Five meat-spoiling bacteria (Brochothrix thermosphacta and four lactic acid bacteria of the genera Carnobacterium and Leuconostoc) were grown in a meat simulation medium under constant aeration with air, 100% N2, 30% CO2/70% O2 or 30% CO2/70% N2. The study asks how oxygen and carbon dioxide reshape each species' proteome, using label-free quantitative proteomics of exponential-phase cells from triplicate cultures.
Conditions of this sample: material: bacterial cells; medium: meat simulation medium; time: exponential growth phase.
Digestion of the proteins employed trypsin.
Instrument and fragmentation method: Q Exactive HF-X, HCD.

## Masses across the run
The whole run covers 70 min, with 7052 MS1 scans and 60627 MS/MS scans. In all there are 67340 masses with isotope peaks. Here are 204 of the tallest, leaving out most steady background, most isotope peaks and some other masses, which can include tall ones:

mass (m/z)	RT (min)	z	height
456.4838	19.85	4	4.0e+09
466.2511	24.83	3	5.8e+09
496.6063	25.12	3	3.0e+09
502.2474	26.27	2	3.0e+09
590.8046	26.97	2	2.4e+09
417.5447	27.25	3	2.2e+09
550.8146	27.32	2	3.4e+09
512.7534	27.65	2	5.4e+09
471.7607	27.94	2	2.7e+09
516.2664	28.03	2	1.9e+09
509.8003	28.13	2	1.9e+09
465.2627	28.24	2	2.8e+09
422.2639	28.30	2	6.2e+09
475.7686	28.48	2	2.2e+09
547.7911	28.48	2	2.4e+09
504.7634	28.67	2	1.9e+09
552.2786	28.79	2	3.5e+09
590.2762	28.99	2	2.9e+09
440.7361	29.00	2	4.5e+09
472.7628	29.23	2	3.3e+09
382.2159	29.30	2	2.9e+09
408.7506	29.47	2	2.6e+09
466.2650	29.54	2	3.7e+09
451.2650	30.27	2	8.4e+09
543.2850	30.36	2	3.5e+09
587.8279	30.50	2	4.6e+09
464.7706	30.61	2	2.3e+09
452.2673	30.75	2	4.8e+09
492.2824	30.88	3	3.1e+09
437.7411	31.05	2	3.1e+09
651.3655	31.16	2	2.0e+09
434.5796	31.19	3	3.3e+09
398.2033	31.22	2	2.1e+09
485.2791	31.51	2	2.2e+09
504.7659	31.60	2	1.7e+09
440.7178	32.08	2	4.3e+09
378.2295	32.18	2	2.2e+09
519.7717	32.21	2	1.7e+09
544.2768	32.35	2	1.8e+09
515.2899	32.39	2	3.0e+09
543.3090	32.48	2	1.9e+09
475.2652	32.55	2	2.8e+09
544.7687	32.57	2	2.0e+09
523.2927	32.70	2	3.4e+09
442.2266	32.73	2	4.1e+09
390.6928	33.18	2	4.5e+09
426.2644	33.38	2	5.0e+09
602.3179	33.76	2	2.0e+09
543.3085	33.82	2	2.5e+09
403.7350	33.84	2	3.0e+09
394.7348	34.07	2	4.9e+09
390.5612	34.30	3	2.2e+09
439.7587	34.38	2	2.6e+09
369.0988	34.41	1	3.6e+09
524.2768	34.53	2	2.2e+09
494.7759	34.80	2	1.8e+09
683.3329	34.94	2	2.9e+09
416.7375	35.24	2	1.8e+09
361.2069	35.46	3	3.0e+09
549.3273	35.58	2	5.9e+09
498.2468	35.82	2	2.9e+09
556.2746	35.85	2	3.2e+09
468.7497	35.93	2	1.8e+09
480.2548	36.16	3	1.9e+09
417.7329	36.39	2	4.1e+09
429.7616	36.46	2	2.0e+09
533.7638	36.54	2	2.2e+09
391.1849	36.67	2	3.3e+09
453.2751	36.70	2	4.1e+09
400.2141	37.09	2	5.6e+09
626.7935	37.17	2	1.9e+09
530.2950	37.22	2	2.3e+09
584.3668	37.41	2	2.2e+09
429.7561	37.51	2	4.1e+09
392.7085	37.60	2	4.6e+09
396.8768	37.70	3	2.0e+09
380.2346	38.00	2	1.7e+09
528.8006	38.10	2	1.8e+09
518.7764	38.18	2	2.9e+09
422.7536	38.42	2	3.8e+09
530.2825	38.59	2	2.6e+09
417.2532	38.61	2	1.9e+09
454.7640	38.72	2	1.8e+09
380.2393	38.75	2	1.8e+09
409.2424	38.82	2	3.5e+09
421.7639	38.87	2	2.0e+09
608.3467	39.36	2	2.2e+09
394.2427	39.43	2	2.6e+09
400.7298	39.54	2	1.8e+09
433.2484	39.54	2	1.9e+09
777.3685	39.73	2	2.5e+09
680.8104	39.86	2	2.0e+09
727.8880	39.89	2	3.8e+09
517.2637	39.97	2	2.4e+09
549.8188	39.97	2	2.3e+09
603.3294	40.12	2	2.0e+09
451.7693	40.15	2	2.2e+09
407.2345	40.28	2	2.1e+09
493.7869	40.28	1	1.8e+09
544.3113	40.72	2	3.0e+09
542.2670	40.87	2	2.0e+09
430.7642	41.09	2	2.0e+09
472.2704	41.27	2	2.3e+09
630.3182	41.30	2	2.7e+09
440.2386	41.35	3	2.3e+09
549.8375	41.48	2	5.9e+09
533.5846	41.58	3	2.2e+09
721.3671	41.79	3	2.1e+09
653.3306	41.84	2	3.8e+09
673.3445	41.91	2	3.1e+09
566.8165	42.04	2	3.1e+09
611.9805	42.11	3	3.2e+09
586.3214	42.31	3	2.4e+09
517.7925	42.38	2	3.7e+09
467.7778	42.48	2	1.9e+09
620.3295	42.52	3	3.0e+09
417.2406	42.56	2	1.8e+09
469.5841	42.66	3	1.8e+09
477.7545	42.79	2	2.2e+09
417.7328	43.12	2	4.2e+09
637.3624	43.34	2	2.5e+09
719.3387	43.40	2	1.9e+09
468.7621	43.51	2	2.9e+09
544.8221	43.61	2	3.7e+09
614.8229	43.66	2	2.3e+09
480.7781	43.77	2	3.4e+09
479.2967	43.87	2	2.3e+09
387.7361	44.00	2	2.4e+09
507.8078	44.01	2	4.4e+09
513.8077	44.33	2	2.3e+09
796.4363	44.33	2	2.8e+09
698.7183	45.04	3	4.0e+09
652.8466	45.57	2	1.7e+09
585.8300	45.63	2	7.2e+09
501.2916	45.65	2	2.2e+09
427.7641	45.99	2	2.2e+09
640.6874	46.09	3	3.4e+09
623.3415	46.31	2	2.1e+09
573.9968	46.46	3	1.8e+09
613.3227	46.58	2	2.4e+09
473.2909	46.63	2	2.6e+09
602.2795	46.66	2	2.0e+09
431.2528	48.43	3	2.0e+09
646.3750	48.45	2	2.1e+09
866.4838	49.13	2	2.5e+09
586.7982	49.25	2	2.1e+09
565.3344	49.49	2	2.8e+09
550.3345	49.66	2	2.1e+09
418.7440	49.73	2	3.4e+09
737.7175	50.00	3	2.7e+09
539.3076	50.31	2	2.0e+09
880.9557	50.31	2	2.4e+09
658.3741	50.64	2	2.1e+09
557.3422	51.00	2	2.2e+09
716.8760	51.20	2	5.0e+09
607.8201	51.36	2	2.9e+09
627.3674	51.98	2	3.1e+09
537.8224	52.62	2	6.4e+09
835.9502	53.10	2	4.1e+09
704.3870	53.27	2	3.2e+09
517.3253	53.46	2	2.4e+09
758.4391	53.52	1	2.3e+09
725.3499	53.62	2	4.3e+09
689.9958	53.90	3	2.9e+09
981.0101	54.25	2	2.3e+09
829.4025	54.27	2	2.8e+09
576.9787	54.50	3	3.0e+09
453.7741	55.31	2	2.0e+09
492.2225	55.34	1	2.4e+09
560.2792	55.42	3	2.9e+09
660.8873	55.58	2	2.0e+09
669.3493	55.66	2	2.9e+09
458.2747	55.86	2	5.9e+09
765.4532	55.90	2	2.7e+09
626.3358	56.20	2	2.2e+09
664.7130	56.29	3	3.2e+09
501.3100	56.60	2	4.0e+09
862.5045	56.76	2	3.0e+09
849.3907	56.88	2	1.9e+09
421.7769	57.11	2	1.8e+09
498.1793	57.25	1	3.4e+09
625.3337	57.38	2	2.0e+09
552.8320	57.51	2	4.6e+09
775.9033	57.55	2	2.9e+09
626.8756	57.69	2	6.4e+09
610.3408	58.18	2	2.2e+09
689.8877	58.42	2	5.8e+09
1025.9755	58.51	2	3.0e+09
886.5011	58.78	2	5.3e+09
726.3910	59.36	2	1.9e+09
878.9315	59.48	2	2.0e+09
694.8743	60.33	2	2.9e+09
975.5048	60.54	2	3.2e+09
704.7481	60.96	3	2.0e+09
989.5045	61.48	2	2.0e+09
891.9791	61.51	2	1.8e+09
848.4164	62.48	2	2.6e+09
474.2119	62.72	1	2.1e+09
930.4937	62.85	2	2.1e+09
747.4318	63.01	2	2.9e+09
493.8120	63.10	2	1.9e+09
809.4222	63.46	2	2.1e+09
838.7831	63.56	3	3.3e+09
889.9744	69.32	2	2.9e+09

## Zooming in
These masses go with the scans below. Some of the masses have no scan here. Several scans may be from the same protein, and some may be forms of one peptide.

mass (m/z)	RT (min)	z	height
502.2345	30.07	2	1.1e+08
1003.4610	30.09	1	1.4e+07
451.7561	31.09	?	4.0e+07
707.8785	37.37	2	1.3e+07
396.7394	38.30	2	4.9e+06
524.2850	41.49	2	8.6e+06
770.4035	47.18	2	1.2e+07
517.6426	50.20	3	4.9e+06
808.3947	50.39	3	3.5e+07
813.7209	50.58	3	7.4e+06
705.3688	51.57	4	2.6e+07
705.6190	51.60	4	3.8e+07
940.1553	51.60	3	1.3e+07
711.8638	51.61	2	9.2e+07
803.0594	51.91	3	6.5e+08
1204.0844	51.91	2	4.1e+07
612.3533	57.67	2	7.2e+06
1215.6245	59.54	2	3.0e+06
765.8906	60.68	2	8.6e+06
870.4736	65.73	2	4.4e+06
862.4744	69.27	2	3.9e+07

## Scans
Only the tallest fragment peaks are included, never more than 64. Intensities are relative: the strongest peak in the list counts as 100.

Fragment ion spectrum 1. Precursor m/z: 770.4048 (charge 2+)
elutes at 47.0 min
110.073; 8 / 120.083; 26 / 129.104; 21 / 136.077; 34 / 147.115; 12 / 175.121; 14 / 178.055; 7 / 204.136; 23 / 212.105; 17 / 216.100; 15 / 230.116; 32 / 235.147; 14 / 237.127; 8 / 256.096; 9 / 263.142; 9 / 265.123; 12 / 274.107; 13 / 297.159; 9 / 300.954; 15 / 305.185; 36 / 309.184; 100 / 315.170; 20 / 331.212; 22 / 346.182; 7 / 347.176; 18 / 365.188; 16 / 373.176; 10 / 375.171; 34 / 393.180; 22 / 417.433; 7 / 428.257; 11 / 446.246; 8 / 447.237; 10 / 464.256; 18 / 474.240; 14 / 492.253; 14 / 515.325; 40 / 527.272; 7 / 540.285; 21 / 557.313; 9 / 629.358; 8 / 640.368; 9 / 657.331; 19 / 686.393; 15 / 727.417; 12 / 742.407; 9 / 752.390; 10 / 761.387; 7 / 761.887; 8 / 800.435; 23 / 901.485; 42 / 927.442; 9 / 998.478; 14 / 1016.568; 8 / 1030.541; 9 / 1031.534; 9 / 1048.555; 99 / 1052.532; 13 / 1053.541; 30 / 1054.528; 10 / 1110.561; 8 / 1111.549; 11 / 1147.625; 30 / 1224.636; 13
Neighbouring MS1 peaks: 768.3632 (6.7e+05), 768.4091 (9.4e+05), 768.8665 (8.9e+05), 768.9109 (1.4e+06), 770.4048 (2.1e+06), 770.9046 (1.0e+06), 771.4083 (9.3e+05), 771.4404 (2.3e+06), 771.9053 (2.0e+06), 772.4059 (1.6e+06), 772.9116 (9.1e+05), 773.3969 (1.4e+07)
Proposed sequence: GATYVFTNGNPITGK - 99%
Source protein: Ribose ABC transporter permease (rbsC, A0A9Q3XU10)
Peaks accounted for:
m/z 120.083: F immonium
m/z 129.104: y1-H2O
m/z 136.077: Y immonium
m/z 147.115: y1
m/z 204.136: y2
m/z 212.105: b3-H2O
m/z 216.100: int(TN)
m/z 230.116: b3
m/z 235.147: int(YV-CO)
m/z 237.127: int(TY-CO)
m/z 263.142: int(YV)
m/z 265.123: int(TY)
m/z 305.185: y3
m/z 365.188: a4
m/z 375.171: b4-H2O
m/z 393.180: b4
m/z 464.256: a5
m/z 474.240: b5-H2O
m/z 492.253: b5
m/z 515.325: y5
m/z 686.393: y7
m/z 761.887: parent-NH3^2
m/z 800.435: y8
m/z 901.485: y9
m/z 1030.541: y10-H2O
m/z 1031.534: y10-NH3
m/z 1048.555: y10
m/z 1147.625: y11

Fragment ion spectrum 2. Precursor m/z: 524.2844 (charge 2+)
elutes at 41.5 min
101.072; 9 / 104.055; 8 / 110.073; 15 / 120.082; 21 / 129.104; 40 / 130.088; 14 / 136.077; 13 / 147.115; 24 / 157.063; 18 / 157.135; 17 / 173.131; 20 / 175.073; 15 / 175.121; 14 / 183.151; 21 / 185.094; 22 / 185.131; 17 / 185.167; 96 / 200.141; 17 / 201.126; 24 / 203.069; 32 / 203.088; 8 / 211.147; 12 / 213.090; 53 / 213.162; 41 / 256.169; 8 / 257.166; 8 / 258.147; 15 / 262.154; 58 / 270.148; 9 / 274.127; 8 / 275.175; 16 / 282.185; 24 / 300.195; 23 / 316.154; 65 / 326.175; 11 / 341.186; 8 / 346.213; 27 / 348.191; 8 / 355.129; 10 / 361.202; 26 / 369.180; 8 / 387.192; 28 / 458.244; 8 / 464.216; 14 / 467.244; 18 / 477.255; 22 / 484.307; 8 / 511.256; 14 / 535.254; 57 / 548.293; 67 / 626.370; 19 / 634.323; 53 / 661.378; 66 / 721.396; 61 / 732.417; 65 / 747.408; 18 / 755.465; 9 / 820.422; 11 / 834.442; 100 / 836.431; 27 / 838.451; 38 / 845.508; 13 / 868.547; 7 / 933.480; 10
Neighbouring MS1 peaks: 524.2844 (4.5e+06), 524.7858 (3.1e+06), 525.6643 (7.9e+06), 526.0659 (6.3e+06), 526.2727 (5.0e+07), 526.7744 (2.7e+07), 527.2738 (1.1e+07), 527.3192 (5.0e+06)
Proposed sequence: SDLAIAMAQK - 99%
Source protein: tRNA dimethylallyltransferase (miaA, A0A9Q3XTZ3)
Peaks accounted for:
m/z 101.072: Q immonium
m/z 104.055: M immonium
m/z 129.104: y1-H2O
m/z 130.088: y1-NH3
m/z 147.115: y1
m/z 175.073: a2
m/z 203.069: b2
m/z 256.169: int(AIA)
m/z 257.166: y2-H2O
m/z 258.147: y2-NH3
m/z 274.127: int(AMA)
m/z 275.175: y2
m/z 316.154: b3
m/z 346.213: y3
m/z 369.180: b4-H2O
m/z 387.192: b4
m/z 477.255: y4
m/z 548.293: y5
m/z 661.378: y6
m/z 732.417: y7
m/z 845.508: y8
Probable co-eluting peptide: VLSLVASDSR (2+, m/z 523.80): y1 175.121, b2 213.162, y2 262.154, b3 300.195, y4 464.216, y5 535.254, y6 634.323, y7 747.408, y8 834.442

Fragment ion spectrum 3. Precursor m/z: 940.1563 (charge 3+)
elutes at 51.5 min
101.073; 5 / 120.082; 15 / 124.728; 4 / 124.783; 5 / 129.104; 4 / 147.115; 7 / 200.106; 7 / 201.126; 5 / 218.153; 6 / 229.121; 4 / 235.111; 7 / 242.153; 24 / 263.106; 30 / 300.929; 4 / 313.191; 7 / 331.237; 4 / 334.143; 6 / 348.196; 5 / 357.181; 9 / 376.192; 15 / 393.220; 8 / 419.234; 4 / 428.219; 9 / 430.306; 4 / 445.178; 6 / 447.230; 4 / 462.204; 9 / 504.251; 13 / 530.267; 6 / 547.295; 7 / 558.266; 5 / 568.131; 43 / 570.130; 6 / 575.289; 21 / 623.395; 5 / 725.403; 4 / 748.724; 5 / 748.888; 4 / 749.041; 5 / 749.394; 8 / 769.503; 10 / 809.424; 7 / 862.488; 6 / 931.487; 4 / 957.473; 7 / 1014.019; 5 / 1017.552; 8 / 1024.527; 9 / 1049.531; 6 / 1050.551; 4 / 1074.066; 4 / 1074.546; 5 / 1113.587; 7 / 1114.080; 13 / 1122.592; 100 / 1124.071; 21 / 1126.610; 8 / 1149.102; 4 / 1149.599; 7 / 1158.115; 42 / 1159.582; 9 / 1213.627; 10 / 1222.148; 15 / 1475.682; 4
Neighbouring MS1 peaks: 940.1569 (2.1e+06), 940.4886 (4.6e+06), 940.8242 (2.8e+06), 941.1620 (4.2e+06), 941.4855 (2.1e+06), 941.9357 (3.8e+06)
Proposed sequence: FDIQAPVSEFNRDEWNTPNKVIAK - 90%
Source protein: D-alanyl carrier protein (dltC, A0AB35FYA6)
Peaks accounted for:
m/z 101.073: Q immonium
m/z 120.082: F immonium
m/z 129.104: y1-H2O
m/z 147.115: y1
m/z 200.106: int(QA)
m/z 201.126: y2-NH3
m/z 218.153: y2
m/z 229.121: int(DI)
m/z 235.111: a2
m/z 242.153: int(IQ)
m/z 263.106: b2
m/z 313.191: int(IQA)
m/z 331.237: y3
m/z 348.196: a3
m/z 357.181: int(DIQ)
m/z 376.192: b3
m/z 428.219: int(DIQA)
m/z 430.306: y4
m/z 504.251: b4
m/z 547.295: a5
m/z 558.266: b5-NH3
m/z 575.289: b5
m/z 623.395: int(PNKVIA)
m/z 769.503: y7
m/z 1024.527: y17^2
m/z 1074.066: y18^2
m/z 1113.587: y19-H2O^2
m/z 1114.080: y19-NH3^2
m/z 1122.592: y19^2
m/z 1149.102: y20-H2O^2
m/z 1149.599: y20-NH3^2
m/z 1158.115: y20^2
m/z 1213.627: y21-NH3^2
m/z 1222.148: y21^2

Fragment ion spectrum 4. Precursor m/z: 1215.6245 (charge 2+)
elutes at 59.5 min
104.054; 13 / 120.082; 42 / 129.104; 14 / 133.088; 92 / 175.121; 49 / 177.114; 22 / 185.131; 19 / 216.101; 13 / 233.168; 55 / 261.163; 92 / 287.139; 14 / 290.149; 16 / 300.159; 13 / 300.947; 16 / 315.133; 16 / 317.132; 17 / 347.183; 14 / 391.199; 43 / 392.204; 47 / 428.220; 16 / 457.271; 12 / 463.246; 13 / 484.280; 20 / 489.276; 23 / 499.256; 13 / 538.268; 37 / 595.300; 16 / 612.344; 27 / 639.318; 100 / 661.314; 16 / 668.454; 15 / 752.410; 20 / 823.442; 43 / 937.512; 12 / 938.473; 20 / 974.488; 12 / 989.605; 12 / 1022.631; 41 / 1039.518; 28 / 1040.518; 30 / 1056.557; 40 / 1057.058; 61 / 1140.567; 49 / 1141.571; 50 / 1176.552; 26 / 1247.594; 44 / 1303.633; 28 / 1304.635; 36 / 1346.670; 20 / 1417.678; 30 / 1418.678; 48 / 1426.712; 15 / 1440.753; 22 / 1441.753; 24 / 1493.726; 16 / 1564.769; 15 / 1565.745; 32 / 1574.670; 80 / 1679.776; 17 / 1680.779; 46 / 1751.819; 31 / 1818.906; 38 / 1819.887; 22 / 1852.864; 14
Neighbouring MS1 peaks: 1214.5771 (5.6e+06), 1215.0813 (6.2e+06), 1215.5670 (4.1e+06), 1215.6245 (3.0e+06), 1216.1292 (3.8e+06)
Proposed sequence: ALLGEQPLDFVASDEQEVNDLK - 90%
Source protein: tRNA dimethylallyltransferase (miaA, A0A9Q3XTZ3)
Peaks accounted for:
m/z 120.082: F immonium
m/z 129.104: y1-H2O
m/z 185.131: b2
m/z 484.280: b5
m/z 489.276: y4
m/z 612.344: b6
m/z 937.512: b9
m/z 974.488: y8
m/z 1176.552: y10
m/z 1247.594: y11
m/z 1346.670: y12
m/z 1493.726: y13
m/z 1818.906: y16

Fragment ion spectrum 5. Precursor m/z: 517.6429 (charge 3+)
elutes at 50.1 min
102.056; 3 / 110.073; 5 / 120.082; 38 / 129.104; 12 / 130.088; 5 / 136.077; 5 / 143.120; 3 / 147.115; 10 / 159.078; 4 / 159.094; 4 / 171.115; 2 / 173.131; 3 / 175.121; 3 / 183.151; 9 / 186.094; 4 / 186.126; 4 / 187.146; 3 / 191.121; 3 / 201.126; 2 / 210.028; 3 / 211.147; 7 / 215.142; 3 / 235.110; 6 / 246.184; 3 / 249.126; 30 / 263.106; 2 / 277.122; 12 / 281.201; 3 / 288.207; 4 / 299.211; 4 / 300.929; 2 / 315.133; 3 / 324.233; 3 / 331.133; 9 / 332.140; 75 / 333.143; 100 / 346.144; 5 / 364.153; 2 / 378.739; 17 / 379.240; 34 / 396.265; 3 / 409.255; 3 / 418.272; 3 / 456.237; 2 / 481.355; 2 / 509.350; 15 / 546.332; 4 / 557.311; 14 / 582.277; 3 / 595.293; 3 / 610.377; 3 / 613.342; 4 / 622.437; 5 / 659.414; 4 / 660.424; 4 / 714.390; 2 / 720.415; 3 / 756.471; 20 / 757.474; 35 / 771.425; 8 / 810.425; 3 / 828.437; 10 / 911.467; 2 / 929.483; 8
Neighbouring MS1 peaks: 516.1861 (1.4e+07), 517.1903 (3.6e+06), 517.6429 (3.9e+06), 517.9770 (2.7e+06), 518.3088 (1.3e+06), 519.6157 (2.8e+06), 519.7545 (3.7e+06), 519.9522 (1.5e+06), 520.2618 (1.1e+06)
Proposed sequence: GKLPIITGGTGFYVK - 99%
Source protein: tRNA dimethylallyltransferase (miaA, A0A9Q3XTZ3)
Peaks accounted for:
m/z 120.082: F immonium
m/z 129.104: y1-H2O
m/z 130.088: y1-NH3
m/z 136.077: Y immonium
m/z 147.115: y1
m/z 186.126: b2
m/z 246.184: y2
m/z 281.201: b3-H2O
m/z 299.211: b3
m/z 324.233: int(LPI)
m/z 379.240: b4-NH3
m/z 396.265: b4
m/z 456.237: y9-H2O^2
m/z 481.355: a5
m/z 509.350: b5
m/z 613.342: y5
m/z 622.437: b6
m/z 714.390: y6
m/z 810.425: y8-H2O
m/z 828.437: y8
m/z 911.467: y9-H2O
m/z 929.483: y9

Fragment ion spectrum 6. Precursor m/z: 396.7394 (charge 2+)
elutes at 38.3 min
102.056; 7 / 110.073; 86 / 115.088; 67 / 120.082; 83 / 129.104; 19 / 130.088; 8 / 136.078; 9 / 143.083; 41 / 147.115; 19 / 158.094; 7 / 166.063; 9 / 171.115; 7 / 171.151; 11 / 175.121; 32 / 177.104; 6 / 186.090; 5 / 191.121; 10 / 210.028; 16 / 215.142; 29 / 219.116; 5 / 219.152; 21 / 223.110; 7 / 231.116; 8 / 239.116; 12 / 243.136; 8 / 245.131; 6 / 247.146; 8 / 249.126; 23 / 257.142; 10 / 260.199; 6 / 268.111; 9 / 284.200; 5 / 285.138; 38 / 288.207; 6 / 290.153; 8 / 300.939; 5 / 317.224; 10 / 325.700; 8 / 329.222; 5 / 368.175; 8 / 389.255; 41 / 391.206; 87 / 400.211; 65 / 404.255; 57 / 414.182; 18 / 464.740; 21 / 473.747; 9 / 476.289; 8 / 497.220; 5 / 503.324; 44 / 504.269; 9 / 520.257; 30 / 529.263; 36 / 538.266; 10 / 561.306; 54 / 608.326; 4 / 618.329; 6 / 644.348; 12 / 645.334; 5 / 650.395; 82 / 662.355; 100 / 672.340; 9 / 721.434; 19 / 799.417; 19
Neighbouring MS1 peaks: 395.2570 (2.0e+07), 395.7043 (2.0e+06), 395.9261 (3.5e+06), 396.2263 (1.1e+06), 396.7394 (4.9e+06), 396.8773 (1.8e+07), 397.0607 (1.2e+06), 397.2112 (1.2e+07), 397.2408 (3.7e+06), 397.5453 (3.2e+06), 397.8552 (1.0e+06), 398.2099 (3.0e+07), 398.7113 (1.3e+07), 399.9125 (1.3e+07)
Proposed sequence: AAFVSGIK - 99%
Source protein: Ribose ABC transporter permease (rbsC, A0A9Q3XU10)
Peaks accounted for:
m/z 115.088: a2
m/z 120.082: F immonium
m/z 129.104: y1-H2O
m/z 130.088: y1-NH3
m/z 143.083: b2
m/z 147.115: y1
m/z 260.199: y2
m/z 290.153: b3
m/z 317.224: y3
m/z 325.700: y6^2
m/z 404.255: y4
m/z 503.324: y5
m/z 650.395: y6
m/z 721.434: y7
Probable co-eluting peptide: IEFHTGDTLR (3+, m/z 396.88): y1 175.121, b2 243.136, y2 288.207, y3 389.255, y5 561.306, y6 662.355, y7 799.417

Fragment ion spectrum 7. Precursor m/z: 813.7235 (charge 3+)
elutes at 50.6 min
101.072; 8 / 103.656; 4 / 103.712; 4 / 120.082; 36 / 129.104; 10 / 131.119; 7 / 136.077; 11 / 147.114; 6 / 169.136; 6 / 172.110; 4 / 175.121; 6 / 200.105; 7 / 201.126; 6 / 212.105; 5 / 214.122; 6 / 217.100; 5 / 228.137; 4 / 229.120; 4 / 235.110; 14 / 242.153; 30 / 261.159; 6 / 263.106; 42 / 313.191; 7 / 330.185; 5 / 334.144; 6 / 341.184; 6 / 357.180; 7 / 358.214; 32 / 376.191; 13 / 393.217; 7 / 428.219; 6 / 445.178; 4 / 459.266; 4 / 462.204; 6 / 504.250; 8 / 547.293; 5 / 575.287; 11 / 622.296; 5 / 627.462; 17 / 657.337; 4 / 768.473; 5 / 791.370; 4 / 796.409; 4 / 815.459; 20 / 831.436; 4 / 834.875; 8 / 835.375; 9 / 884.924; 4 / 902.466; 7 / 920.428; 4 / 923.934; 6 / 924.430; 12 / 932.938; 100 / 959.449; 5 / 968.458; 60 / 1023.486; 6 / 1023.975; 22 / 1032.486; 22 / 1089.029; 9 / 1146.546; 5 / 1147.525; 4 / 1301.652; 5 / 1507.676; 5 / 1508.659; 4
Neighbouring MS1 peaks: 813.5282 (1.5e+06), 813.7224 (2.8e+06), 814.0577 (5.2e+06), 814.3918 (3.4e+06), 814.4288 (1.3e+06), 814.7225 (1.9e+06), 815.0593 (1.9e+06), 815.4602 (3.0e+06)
Relative to scan 3, this peptide measures about 379.30 Da lighter. Shared peaks include scan 3's b2, b3, b4, b5 and y1. Moved by the same mass, divided by the ion's charge: scan 3's y17^2 to 834.875 (y13^2 here), y19^2 to 932.938 (y15^2 here), y20^2 to 968.458 (y16^2 here), y21^2 to 1032.486 (y17^2 here).
Proposed sequence: FDIQAPVSEFNRDEW(+31.99)NTPNK - 85%; alternatively something else - 15%
Source protein: D-alanyl carrier protein (dltC, A0AB35FYA6)
Peaks accounted for:
m/z 101.072: Q immonium
m/z 120.082: F immonium
m/z 129.104: y1-H2O
m/z 147.114: y1
m/z 172.110: int(QA-CO)
m/z 200.105: int(QA)
m/z 201.126: int(DI-CO)
m/z 212.105: int(PN)
m/z 229.120: int(DI)
m/z 235.110: a2
m/z 242.153: int(IQ)
m/z 261.159: y2
m/z 263.106: b2
m/z 313.191: int(IQA)
m/z 341.184: y3-NH3
m/z 357.180: int(DIQ)
m/z 358.214: y3
m/z 376.191: b3
m/z 428.219: int(DIQA)
m/z 459.266: y4
m/z 504.250: b4
m/z 547.293: a5
m/z 575.287: b5
m/z 791.370: y6
m/z 834.875: y13^2
m/z 835.375: y13^2+i
m/z 920.428: y7
m/z 923.934: y15-H2O^2
m/z 924.430: y15-NH3^2
m/z 932.938: y15^2
m/z 959.449: y16-H2O^2
m/z 968.458: y16^2
m/z 1023.486: y17-H2O^2
m/z 1023.975: y17-NH3^2
m/z 1032.486: y17^2
m/z 1089.029: y18^2
m/z 1146.546: y19^2

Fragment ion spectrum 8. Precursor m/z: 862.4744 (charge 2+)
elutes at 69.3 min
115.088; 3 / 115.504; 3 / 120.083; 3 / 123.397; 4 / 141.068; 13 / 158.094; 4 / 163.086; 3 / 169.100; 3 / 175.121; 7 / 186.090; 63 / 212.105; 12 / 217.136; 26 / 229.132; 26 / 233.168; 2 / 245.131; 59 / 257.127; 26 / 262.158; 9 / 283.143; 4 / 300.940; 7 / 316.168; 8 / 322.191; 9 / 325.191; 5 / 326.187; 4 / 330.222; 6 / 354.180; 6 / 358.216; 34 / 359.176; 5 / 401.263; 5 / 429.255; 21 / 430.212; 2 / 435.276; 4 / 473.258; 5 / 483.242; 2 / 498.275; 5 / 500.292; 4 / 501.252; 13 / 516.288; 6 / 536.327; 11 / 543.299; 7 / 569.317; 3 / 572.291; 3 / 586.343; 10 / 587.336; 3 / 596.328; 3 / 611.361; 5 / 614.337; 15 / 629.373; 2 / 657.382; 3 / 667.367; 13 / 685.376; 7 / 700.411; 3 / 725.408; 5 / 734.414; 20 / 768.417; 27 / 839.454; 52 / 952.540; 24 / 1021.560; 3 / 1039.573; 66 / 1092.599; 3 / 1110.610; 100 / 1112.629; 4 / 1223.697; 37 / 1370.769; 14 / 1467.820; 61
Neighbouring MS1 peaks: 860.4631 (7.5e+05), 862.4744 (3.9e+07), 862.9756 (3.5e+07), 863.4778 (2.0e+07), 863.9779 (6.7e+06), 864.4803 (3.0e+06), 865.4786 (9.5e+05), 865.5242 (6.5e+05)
Proposed sequence: GGAAPFIASLATMTIFR - 99%
Source protein: Ribose ABC transporter permease (rbsC, A0A9Q3XU10)
Peaks accounted for:
m/z 120.083: F immonium
m/z 158.094: a3
m/z 169.100: int(AP)
m/z 175.121: y1
m/z 186.090: b3
m/z 217.136: int(PF-CO)
m/z 229.132: a4
m/z 245.131: int(PF)
m/z 257.127: b4
m/z 316.168: int(APF)
m/z 322.191: y2
m/z 326.187: a5
m/z 354.180: b5
m/z 358.216: int(PFI)
m/z 429.255: int(APFI)
m/z 435.276: y3
m/z 473.258: a6
m/z 483.242: b6-H2O
m/z 501.252: b6
m/z 516.288: int(PFIAS)
m/z 536.327: y4
m/z 586.343: a7
m/z 596.328: b7-H2O
m/z 614.337: b7
m/z 629.373: int(PFIASL)
m/z 657.382: a8
m/z 667.367: y5
m/z 685.376: b8
m/z 725.408: y13-H2O^2
m/z 734.414: y13^2
m/z 768.417: y6
m/z 839.454: y7
m/z 952.540: y8
m/z 1021.560: y9-H2O
m/z 1039.573: y9
m/z 1092.599: y10-H2O
m/z 1110.610: y10
m/z 1223.697: y11
m/z 1370.769: y12
m/z 1467.820: y13

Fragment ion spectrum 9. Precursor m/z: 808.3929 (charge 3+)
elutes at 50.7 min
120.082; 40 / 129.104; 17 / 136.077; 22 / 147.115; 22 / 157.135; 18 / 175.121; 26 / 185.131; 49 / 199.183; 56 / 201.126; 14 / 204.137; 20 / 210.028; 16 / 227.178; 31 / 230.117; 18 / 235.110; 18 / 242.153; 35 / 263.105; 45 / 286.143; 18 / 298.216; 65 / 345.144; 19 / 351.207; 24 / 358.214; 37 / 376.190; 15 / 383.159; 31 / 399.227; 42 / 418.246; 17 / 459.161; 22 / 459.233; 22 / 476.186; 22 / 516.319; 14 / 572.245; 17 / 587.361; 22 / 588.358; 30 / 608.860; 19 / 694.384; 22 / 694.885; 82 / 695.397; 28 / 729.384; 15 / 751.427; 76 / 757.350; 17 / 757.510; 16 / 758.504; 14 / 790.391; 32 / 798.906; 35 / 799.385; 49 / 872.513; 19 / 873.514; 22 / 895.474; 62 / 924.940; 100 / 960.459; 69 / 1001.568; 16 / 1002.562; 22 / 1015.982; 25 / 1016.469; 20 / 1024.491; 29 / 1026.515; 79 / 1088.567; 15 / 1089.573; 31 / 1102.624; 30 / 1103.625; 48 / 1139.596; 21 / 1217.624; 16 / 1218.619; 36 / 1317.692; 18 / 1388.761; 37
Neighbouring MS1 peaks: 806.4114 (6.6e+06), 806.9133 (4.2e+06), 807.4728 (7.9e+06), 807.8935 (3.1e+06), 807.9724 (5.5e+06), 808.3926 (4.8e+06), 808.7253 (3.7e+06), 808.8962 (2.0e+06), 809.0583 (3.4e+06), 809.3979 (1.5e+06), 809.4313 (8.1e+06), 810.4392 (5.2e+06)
Proposed sequence: FDIQAPVSEFNRDEW(+15.99)NTPNK - 30%; alternatively something else - 70%
Source protein: D-alanyl carrier protein (dltC, A0AB35FYA6), if the peptide is right
Peaks accounted for:
m/z 120.082: F immonium
m/z 129.104: y1-H2O
m/z 147.115: y1
m/z 235.110: a2
m/z 263.105: b2
m/z 358.214: y3
m/z 376.190: b3
m/z 924.940: y15^2
m/z 960.459: y16^2
m/z 1015.982: y17-NH3^2
m/z 1024.491: y17^2

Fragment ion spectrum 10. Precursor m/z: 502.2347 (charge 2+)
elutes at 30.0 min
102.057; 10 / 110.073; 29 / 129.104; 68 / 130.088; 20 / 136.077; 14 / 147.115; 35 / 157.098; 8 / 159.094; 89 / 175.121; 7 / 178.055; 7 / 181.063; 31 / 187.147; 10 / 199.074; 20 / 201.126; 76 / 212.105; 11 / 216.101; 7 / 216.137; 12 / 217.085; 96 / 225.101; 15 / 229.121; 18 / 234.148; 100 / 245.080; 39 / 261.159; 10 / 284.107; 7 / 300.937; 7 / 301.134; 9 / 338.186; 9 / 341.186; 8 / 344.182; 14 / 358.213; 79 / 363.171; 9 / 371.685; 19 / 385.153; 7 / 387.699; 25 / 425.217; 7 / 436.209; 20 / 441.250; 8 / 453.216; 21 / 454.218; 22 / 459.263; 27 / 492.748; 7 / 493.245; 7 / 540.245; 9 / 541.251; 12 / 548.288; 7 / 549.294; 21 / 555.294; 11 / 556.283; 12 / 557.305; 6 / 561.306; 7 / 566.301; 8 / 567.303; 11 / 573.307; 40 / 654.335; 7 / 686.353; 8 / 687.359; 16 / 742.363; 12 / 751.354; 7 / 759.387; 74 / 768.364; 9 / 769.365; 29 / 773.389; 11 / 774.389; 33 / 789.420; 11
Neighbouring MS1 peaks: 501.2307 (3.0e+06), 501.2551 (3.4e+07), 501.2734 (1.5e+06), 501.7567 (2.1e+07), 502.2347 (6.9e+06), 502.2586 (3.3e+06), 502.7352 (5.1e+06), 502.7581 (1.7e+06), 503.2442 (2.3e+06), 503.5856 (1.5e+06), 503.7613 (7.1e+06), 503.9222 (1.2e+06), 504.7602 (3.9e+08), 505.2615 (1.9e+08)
Relative to scan 7, this peptide measures about 1435.69 Da lighter. Shared peaks include that scan's y1, y2, y3 and y4.
Proposed sequence: DEWNTPNK - 99%
Source protein: D-alanyl carrier protein (dltC, A0AB35FYA6)
Peaks accounted for:
m/z 102.057: E immonium
m/z 129.104: y1-H2O
m/z 130.088: y1-NH3
m/z 147.115: y1
m/z 159.094: W immonium
m/z 212.105: int(PN)
m/z 216.101: int(NT)
m/z 217.085: a2
m/z 245.080: b2
m/z 261.159: y2
m/z 301.134: int(WN)
m/z 341.186: y3-NH3
m/z 358.213: y3
m/z 371.685: y6-NH3^2
m/z 436.209: y7-NH3^2
m/z 441.250: y4-H2O
m/z 459.263: y4
m/z 555.294: y5-H2O
m/z 556.283: y5-NH3
m/z 573.307: y5
m/z 742.363: y6-NH3
m/z 759.387: y6

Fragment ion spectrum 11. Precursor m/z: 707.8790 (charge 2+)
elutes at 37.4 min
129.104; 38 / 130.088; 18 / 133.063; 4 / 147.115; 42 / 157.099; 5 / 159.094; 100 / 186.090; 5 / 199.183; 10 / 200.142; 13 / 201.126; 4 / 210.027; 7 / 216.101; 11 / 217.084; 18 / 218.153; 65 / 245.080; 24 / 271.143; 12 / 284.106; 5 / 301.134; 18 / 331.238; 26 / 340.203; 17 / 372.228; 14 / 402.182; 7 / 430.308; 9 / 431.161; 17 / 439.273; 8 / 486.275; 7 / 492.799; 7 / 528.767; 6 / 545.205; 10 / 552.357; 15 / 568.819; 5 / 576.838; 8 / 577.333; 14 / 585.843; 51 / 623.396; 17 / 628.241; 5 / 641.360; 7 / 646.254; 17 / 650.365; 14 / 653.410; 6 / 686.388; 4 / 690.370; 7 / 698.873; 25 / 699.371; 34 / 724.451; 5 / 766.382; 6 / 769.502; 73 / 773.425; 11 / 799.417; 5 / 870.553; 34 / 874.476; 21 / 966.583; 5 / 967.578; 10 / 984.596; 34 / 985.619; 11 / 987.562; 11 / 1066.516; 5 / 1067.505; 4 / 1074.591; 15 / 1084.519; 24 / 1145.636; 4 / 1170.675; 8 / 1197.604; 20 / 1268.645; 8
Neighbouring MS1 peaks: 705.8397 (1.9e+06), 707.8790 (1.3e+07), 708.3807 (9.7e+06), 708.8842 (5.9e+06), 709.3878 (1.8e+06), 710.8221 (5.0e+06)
Against scan 10, this peptide measures about 411.29 Da heavier. Recurring here: scan 10's b2 and y1. Moved by the same mass: that scan's y3 to 769.502 (y7 here), y4 to 870.553 (y8 here), y5 to 984.596 (y9 here), y6 to 1170.675 (y10 here).
Proposed sequence: DEWNTPNKVIAK - 99%
Source protein: D-alanyl carrier protein (dltC, A0AB35FYA6)
Peaks accounted for:
m/z 129.104: y1-H2O
m/z 130.088: y1-NH3
m/z 147.115: y1
m/z 159.094: W immonium
m/z 200.142: y2-H2O
m/z 201.126: y2-NH3
m/z 216.101: int(NT)
m/z 217.084: a2
m/z 218.153: y2
m/z 245.080: b2
m/z 301.134: int(WN)
m/z 331.238: y3
m/z 340.203: int(PNK)
m/z 402.182: int(WNT)
m/z 430.308: y4
m/z 431.161: b3
m/z 439.273: int(PNKV)
m/z 492.799: y9^2
m/z 545.205: b4
m/z 552.357: int(PNKVI)
m/z 576.838: y10-H2O^2
m/z 577.333: y10-NH3^2
m/z 585.843: y10^2
m/z 623.396: int(PNKVIA)
m/z 628.241: b5-H2O
m/z 641.360: y11-H2O^2
m/z 646.254: b5
m/z 650.365: y11^2
m/z 698.873: parent-H2O^2
m/z 699.371: parent-NH3^2
m/z 769.502: y7
m/z 870.553: y8
m/z 966.583: y9-H2O
m/z 967.578: y9-NH3
m/z 984.596: y9
m/z 1066.516: b9-H2O
m/z 1084.519: b9
m/z 1170.675: y10
m/z 1197.604: b10
m/z 1268.645: b11
Probable co-eluting peptide: GVNASLTSTVNPQK (2+, m/z 708.39): b2 157.099, b3 271.143, y3 372.228, y4 486.275, y6 686.388, y7 773.425, y8 874.476, y9 987.562, y10 1074.591, y11 1145.636

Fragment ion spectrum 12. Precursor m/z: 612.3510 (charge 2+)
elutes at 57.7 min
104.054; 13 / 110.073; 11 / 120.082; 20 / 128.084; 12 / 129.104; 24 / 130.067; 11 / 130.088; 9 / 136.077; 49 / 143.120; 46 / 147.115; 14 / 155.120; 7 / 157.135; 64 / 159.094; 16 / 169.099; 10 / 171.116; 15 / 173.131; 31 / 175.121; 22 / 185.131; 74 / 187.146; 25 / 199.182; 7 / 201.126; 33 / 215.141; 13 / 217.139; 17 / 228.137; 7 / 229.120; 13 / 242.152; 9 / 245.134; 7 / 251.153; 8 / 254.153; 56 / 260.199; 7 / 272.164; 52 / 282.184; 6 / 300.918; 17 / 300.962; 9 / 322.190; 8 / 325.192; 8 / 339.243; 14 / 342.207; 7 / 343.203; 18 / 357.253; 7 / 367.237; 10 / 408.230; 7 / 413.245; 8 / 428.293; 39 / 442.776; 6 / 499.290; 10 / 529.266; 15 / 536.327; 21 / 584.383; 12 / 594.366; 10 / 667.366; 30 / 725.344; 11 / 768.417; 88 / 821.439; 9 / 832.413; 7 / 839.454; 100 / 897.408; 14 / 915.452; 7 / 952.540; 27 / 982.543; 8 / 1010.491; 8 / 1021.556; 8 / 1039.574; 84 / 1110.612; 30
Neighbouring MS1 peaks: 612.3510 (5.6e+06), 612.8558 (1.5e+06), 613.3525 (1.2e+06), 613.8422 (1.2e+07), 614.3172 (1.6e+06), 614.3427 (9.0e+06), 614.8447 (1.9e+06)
Compared with scan 8, the neutral mass is about 500.25 Da lighter. Shared peaks include that scan's y2, y4, y5, y6, y7, y8, y9 and y10. Moved by the same mass: that scan's b8 to 185.131 (b2 here).
Proposed sequence: IASLATMTIFR - 99%
Source protein: Ribose ABC transporter permease (rbsC, A0A9Q3XU10)
Peaks accounted for:
m/z 104.054: M immonium
m/z 120.082: F immonium
m/z 157.135: a2
m/z 173.131: int(SL-CO)
m/z 175.121: y1
m/z 185.131: b2
m/z 187.146: int(TI-CO)
m/z 201.126: int(SL)
m/z 215.141: int(TI)
m/z 254.153: b3-H2O
m/z 272.164: b3
m/z 322.190: y2
m/z 343.203: int(ASLA)
m/z 367.237: b4-H2O
m/z 536.327: y4
m/z 667.366: y5
m/z 768.417: y6
m/z 821.439: y7-H2O
m/z 839.454: y7
m/z 952.540: y8
m/z 1021.556: y9-H2O
m/z 1039.574: y9
m/z 1110.612: y10

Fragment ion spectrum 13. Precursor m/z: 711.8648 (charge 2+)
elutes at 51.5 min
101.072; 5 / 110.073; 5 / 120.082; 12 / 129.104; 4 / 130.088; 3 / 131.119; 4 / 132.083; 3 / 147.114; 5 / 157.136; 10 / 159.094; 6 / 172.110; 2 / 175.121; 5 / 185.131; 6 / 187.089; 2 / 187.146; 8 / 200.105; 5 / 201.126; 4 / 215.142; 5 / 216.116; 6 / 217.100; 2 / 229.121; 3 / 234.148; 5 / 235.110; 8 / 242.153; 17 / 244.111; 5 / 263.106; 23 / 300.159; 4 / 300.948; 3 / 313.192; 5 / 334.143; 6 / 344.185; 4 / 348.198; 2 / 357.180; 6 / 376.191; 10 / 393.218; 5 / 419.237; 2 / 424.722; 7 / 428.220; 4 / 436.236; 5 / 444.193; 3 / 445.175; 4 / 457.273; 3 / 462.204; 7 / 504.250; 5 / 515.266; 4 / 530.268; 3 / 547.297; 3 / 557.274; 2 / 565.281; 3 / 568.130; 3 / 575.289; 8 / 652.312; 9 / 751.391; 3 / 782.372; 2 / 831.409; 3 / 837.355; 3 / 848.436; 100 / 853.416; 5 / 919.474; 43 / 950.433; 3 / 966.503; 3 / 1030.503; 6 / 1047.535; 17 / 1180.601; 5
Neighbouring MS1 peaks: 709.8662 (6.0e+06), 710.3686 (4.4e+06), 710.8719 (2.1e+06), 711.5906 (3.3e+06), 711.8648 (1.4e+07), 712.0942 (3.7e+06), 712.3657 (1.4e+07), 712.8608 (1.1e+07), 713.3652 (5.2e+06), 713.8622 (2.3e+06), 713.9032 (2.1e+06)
Against scan 3, the neutral mass is about 1395.73 Da lighter. The peaks in common include scan 3's b2, b3, b4 and b5. Shifted by that mass, divided by the ion's charge: that scan's y19^2 to 424.722 (y7^2 here).
Proposed sequence: FDIQAPVSEFNR - 99%
Source protein: D-alanyl carrier protein (dltC, A0AB35FYA6)
Peaks accounted for:
m/z 101.072: Q immonium
m/z 120.082: F immonium
m/z 172.110: int(QA-CO)
m/z 175.121: y1
m/z 200.105: int(QA)
m/z 201.126: int(DI-CO)
m/z 229.121: int(DI)
m/z 235.110: a2
m/z 242.153: int(IQ)
m/z 263.106: b2
m/z 313.192: int(IQA)
m/z 348.198: a3
m/z 357.180: int(DIQ)
m/z 376.191: b3
m/z 424.722: y7^2
m/z 428.220: int(DIQA)
m/z 436.236: y3
m/z 504.250: b4
m/z 515.266: y9-H2O^2
m/z 547.297: a5
m/z 557.274: b5-H2O
m/z 565.281: y4
m/z 575.289: b5
m/z 652.312: y5
m/z 831.409: y7-NH3
m/z 848.436: y7
m/z 919.474: y8
m/z 1030.503: y9-NH3
m/z 1047.535: y9
Probable co-eluting peptide: TIELIASENFASK (2+, m/z 711.88): y1 147.114, b2 215.142, y2 234.148, b3 344.185, b4 457.273, y7 782.372, y8 853.416, y9 966.503

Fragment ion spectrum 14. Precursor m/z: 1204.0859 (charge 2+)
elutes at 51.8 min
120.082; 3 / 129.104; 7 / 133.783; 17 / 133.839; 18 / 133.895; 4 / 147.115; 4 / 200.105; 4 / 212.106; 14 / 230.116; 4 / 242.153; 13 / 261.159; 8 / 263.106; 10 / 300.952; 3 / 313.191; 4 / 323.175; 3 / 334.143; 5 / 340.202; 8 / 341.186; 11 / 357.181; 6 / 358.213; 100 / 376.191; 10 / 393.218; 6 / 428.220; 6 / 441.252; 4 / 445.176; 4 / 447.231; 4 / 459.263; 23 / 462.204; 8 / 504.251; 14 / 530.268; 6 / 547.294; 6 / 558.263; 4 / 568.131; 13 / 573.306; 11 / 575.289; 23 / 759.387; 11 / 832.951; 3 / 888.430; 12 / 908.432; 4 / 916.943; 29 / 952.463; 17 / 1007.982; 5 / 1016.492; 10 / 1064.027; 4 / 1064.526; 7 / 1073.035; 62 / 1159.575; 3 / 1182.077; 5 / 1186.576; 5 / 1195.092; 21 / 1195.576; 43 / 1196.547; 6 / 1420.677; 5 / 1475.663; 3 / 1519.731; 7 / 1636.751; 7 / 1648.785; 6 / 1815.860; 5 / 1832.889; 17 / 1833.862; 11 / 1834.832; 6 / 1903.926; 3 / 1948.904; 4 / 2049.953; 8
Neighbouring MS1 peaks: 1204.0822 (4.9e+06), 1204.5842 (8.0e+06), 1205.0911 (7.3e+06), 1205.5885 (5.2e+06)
Against scan 7, the neutral mass is about 31.99 Da lighter. Recurring here: scan 7's b2, b3, b4, b5, y1, y2, y3 and y4. Shifted by that mass, divided by the ion's charge: scan 7's y6 to 759.387, y7 to 888.430, y15^2 to 916.943, y16^2 to 952.463, y17^2 to 1016.492.
Proposed sequence: FDIQAPVSEFNRDEWNTPNK - 99%
Source protein: D-alanyl carrier protein (dltC, A0AB35FYA6)
Peaks accounted for:
m/z 120.082: F immonium
m/z 129.104: y1-H2O
m/z 147.115: y1
m/z 200.105: int(QA)
m/z 212.106: int(PN)
m/z 242.153: int(IQ)
m/z 261.159: y2
m/z 263.106: b2
m/z 313.191: int(IQA)
m/z 340.202: y3-H2O
m/z 341.186: y3-NH3
m/z 357.181: int(DIQ)
m/z 358.213: y3
m/z 376.191: b3
m/z 428.220: int(DIQA)
m/z 441.252: y4-H2O
m/z 459.263: y4
m/z 504.251: b4
m/z 547.294: a5
m/z 558.263: b5-NH3
m/z 573.306: y5
m/z 575.289: b5
m/z 759.387: y6
m/z 888.430: y7
m/z 908.432: y15-NH3^2
m/z 916.943: y15^2
m/z 952.463: y16^2
m/z 1007.982: y17-NH3^2
m/z 1016.492: y17^2
m/z 1064.027: y18-H2O^2
m/z 1064.526: y18-NH3^2
m/z 1073.035: y18^2
m/z 1195.576: parent-NH3^2
m/z 1420.677: y11
m/z 1519.731: b13
m/z 1636.751: y13
m/z 1648.785: b14
m/z 1815.860: y15-NH3
m/z 1832.889: y15
m/z 1903.926: y16
m/z 1948.904: b16
m/z 2049.953: b17

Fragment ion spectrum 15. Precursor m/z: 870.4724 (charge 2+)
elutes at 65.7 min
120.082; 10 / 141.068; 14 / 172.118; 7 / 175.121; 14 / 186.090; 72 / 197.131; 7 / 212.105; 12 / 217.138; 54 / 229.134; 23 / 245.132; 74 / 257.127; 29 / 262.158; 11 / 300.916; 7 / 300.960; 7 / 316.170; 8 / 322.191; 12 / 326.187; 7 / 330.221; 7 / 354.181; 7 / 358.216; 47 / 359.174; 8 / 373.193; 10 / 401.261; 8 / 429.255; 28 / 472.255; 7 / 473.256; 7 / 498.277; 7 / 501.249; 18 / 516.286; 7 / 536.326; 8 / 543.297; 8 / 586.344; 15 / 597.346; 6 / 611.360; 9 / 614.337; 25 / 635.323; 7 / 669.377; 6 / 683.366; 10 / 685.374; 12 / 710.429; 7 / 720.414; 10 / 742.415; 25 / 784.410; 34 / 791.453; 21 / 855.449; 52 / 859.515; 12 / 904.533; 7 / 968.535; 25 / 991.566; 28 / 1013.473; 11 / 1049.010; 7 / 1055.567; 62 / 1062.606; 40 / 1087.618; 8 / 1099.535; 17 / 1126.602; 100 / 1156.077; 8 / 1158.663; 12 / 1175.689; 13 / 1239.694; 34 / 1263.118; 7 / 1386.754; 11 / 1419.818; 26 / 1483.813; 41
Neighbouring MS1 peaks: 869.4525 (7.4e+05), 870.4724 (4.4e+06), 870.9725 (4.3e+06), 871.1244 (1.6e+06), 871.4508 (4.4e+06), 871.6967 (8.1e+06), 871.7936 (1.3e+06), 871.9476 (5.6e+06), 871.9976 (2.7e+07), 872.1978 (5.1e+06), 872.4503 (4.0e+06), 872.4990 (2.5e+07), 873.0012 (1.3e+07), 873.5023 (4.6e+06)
Relative to scan 8, the neutral mass is about 16.00 Da heavier. Shared peaks include scan 8's b4, b5, b6, b7, b8, y1, y2 and y4. Moved by the same mass: that scan's y5 to 683.366, y6 to 784.410, y7 to 855.449, y8 to 968.535, y9 to 1055.567.
Proposed sequence: GGAAPFIASLATM(+15.99)TIFR - 99%
Source protein: Ribose ABC transporter permease (rbsC, A0A9Q3XU10)
Peaks accounted for:
m/z 120.082: F immonium
m/z 175.121: y1
m/z 186.090: b3
m/z 217.138: int(PF-CO)
m/z 229.134: a4
m/z 245.132: int(PF)
m/z 257.127: b4
m/z 316.170: int(APF)
m/z 322.191: y2
m/z 326.187: a5
m/z 354.181: b5
m/z 358.216: int(PFI)
m/z 429.255: int(APFI)
m/z 473.256: a6
m/z 501.249: b6
m/z 516.286: int(PFIAS)
m/z 536.326: y4
m/z 586.344: a7
m/z 614.337: b7
m/z 683.366: y5
m/z 685.374: b8
m/z 720.414: y6-CH4SO
m/z 742.415: y13^2
m/z 784.410: y6
m/z 791.453: y7-CH4SO
m/z 855.449: y7
m/z 904.533: y8-CH4SO
m/z 968.535: y8
m/z 991.566: y9-CH4SO
m/z 1055.567: y9
m/z 1062.606: y10-CH4SO
m/z 1126.602: y10
m/z 1175.689: y11-CH4SO
m/z 1239.694: y11
m/z 1386.754: y12
m/z 1419.818: y13-CH4SO
m/z 1483.813: y13

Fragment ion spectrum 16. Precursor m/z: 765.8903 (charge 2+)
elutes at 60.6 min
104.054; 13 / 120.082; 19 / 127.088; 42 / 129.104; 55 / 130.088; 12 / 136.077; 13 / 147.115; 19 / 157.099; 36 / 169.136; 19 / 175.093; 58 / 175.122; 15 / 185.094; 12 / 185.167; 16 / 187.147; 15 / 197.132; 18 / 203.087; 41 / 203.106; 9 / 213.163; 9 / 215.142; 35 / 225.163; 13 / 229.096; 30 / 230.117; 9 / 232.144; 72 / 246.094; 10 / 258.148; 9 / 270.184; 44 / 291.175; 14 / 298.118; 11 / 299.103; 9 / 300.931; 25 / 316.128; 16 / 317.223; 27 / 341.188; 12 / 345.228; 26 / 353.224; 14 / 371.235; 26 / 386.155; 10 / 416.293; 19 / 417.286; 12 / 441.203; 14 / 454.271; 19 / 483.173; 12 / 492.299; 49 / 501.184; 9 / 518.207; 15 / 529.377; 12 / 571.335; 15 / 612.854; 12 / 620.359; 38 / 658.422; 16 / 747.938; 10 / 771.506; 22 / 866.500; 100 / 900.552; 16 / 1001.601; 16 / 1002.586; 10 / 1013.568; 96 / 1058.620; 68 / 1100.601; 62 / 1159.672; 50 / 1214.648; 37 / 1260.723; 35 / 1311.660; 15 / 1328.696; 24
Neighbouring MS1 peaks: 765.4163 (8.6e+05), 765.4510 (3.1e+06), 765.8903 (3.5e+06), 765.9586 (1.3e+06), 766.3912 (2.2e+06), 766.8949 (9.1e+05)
Proposed sequence: AMNNSFVFQFIGR - 99%
Source protein: Ribose ABC transporter permease (rbsC, A0A9Q3XU10)
Peaks accounted for:
m/z 104.054: M immonium
m/z 120.082: F immonium
m/z 175.093: a2
m/z 175.122: y1
m/z 203.087: b2
m/z 229.096: int(NN)
m/z 232.144: y2
m/z 246.094: int(MN)
m/z 298.118: int(NNS-H2O)
m/z 316.128: int(NNS)
m/z 345.228: y3
m/z 492.299: y4
m/z 501.184: b5-NH3
m/z 518.207: b5
m/z 620.359: y5
m/z 866.500: y7
m/z 1013.568: y8
m/z 1100.601: y9
m/z 1214.648: y10
m/z 1311.660: y11-NH3
m/z 1328.696: y11
Probable co-eluting peptide: GVLTTGTEIEIVGLK (2+, m/z 765.45): y1 147.115, b2 157.099, b3 270.184, y3 317.223, b4 371.235, y4 416.293, y5 529.377, y6 658.422, y7 771.506, y8 900.552, y9 1001.601, y10 1058.620, y11 1159.672, y12 1260.723

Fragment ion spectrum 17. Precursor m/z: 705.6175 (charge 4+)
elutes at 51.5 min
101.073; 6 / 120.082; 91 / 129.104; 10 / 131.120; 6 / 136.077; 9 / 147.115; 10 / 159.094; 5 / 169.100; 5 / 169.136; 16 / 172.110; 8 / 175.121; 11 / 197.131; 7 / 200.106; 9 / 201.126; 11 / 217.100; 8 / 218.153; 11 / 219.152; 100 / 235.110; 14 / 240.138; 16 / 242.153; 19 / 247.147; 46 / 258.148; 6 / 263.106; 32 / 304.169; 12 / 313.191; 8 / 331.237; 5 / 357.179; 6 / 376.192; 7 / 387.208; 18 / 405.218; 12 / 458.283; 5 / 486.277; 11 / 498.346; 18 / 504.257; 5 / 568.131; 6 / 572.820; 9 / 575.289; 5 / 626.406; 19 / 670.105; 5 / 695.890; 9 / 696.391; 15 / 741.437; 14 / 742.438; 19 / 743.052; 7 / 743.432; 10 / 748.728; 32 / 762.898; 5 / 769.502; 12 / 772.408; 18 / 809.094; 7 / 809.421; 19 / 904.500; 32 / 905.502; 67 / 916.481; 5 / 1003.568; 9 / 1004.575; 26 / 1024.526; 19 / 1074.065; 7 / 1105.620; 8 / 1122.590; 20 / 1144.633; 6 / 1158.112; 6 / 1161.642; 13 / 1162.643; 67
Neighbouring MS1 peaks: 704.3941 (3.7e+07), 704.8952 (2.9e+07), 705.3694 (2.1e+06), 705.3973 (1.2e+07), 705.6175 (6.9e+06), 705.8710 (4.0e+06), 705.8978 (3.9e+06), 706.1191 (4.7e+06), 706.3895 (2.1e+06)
Proposed sequence: FDIQAPVSEFNRDEWNTPNKVIAK picked at isotope +1 - 90%
Source protein: D-alanyl carrier protein (dltC, A0AB35FYA6)
Peaks accounted for:
m/z 101.073: Q immonium
m/z 120.082: F immonium
m/z 129.104: y1-H2O
m/z 147.115: y1
m/z 159.094: W immonium
m/z 201.126: y2-NH3
m/z 218.153: y2
m/z 235.110: a2
m/z 263.106: b2
m/z 313.191: int(IQA)
m/z 331.237: y3
m/z 357.179: int(DIQ)
m/z 376.192: b3
m/z 504.257: b4
m/z 575.289: b5
m/z 748.728: y19^3
m/z 769.502: y7
m/z 772.408: y20^3
m/z 916.481: y15^2
m/z 1024.526: y17^2
m/z 1074.065: y18^2
m/z 1122.590: y19^2
m/z 1158.112: y20^2

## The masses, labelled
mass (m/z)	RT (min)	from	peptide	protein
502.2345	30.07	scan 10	DEWNTPNK	dltC
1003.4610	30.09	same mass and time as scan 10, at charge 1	DEWNTPNK	dltC
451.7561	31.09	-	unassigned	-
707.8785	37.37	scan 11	DEWNTPNKVIAK	dltC
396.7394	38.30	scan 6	AAFVSGIK	rbsC
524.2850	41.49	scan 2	SDLAIAMAQK	miaA
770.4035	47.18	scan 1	GATYVFTNGNPITGK	rbsC
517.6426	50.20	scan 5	GKLPIITGGTGFYVK	miaA
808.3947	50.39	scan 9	FDIQAPVSEFNRDEW(+15.99)NTPNK (only a guess)	dltC, if the peptide is right
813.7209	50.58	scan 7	FDIQAPVSEFNRDEW(+31.99)NTPNK	dltC
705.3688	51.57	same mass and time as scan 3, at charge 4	FDIQAPVSEFNRDEWNTPNKVIAK	dltC
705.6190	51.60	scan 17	FDIQAPVSEFNRDEWNTPNKVIAK picked at isotope +1	dltC
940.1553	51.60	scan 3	FDIQAPVSEFNRDEWNTPNKVIAK	dltC
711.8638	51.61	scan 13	FDIQAPVSEFNR	dltC
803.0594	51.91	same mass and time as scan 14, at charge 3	FDIQAPVSEFNRDEWNTPNK	dltC
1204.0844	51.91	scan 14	FDIQAPVSEFNRDEWNTPNK	dltC
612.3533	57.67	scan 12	IASLATMTIFR	rbsC
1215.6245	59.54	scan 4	ALLGEQPLDFVASDEQEVNDLK	miaA
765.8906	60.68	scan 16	AMNNSFVFQFIGR	rbsC
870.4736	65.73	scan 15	GGAAPFIASLATM(+15.99)TIFR	rbsC
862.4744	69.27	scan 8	GGAAPFIASLATMTIFR	rbsC

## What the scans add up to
- Scans 1, 6, 8, 12, 15 and 16: 5 peptides of Ribose ABC transporter permease (rbsC, A0A9Q3XU10). These scans cover residues 128-172 and 214-221 of its 328 residues.
- Scans 2, 4 and 5: 3 peptides of tRNA dimethylallyltransferase (miaA, A0A9Q3XTZ3). These scans cover residues 16-25 and 91-127 of its 293 residues.
- Scans 3, 7, 10, 11, 13, 14 and 17: 5 peptides of D-alanyl carrier protein (dltC, A0AB35FYA6). These scans cover residues 49-72 of its 78 residues. Scan 9 may belong here too.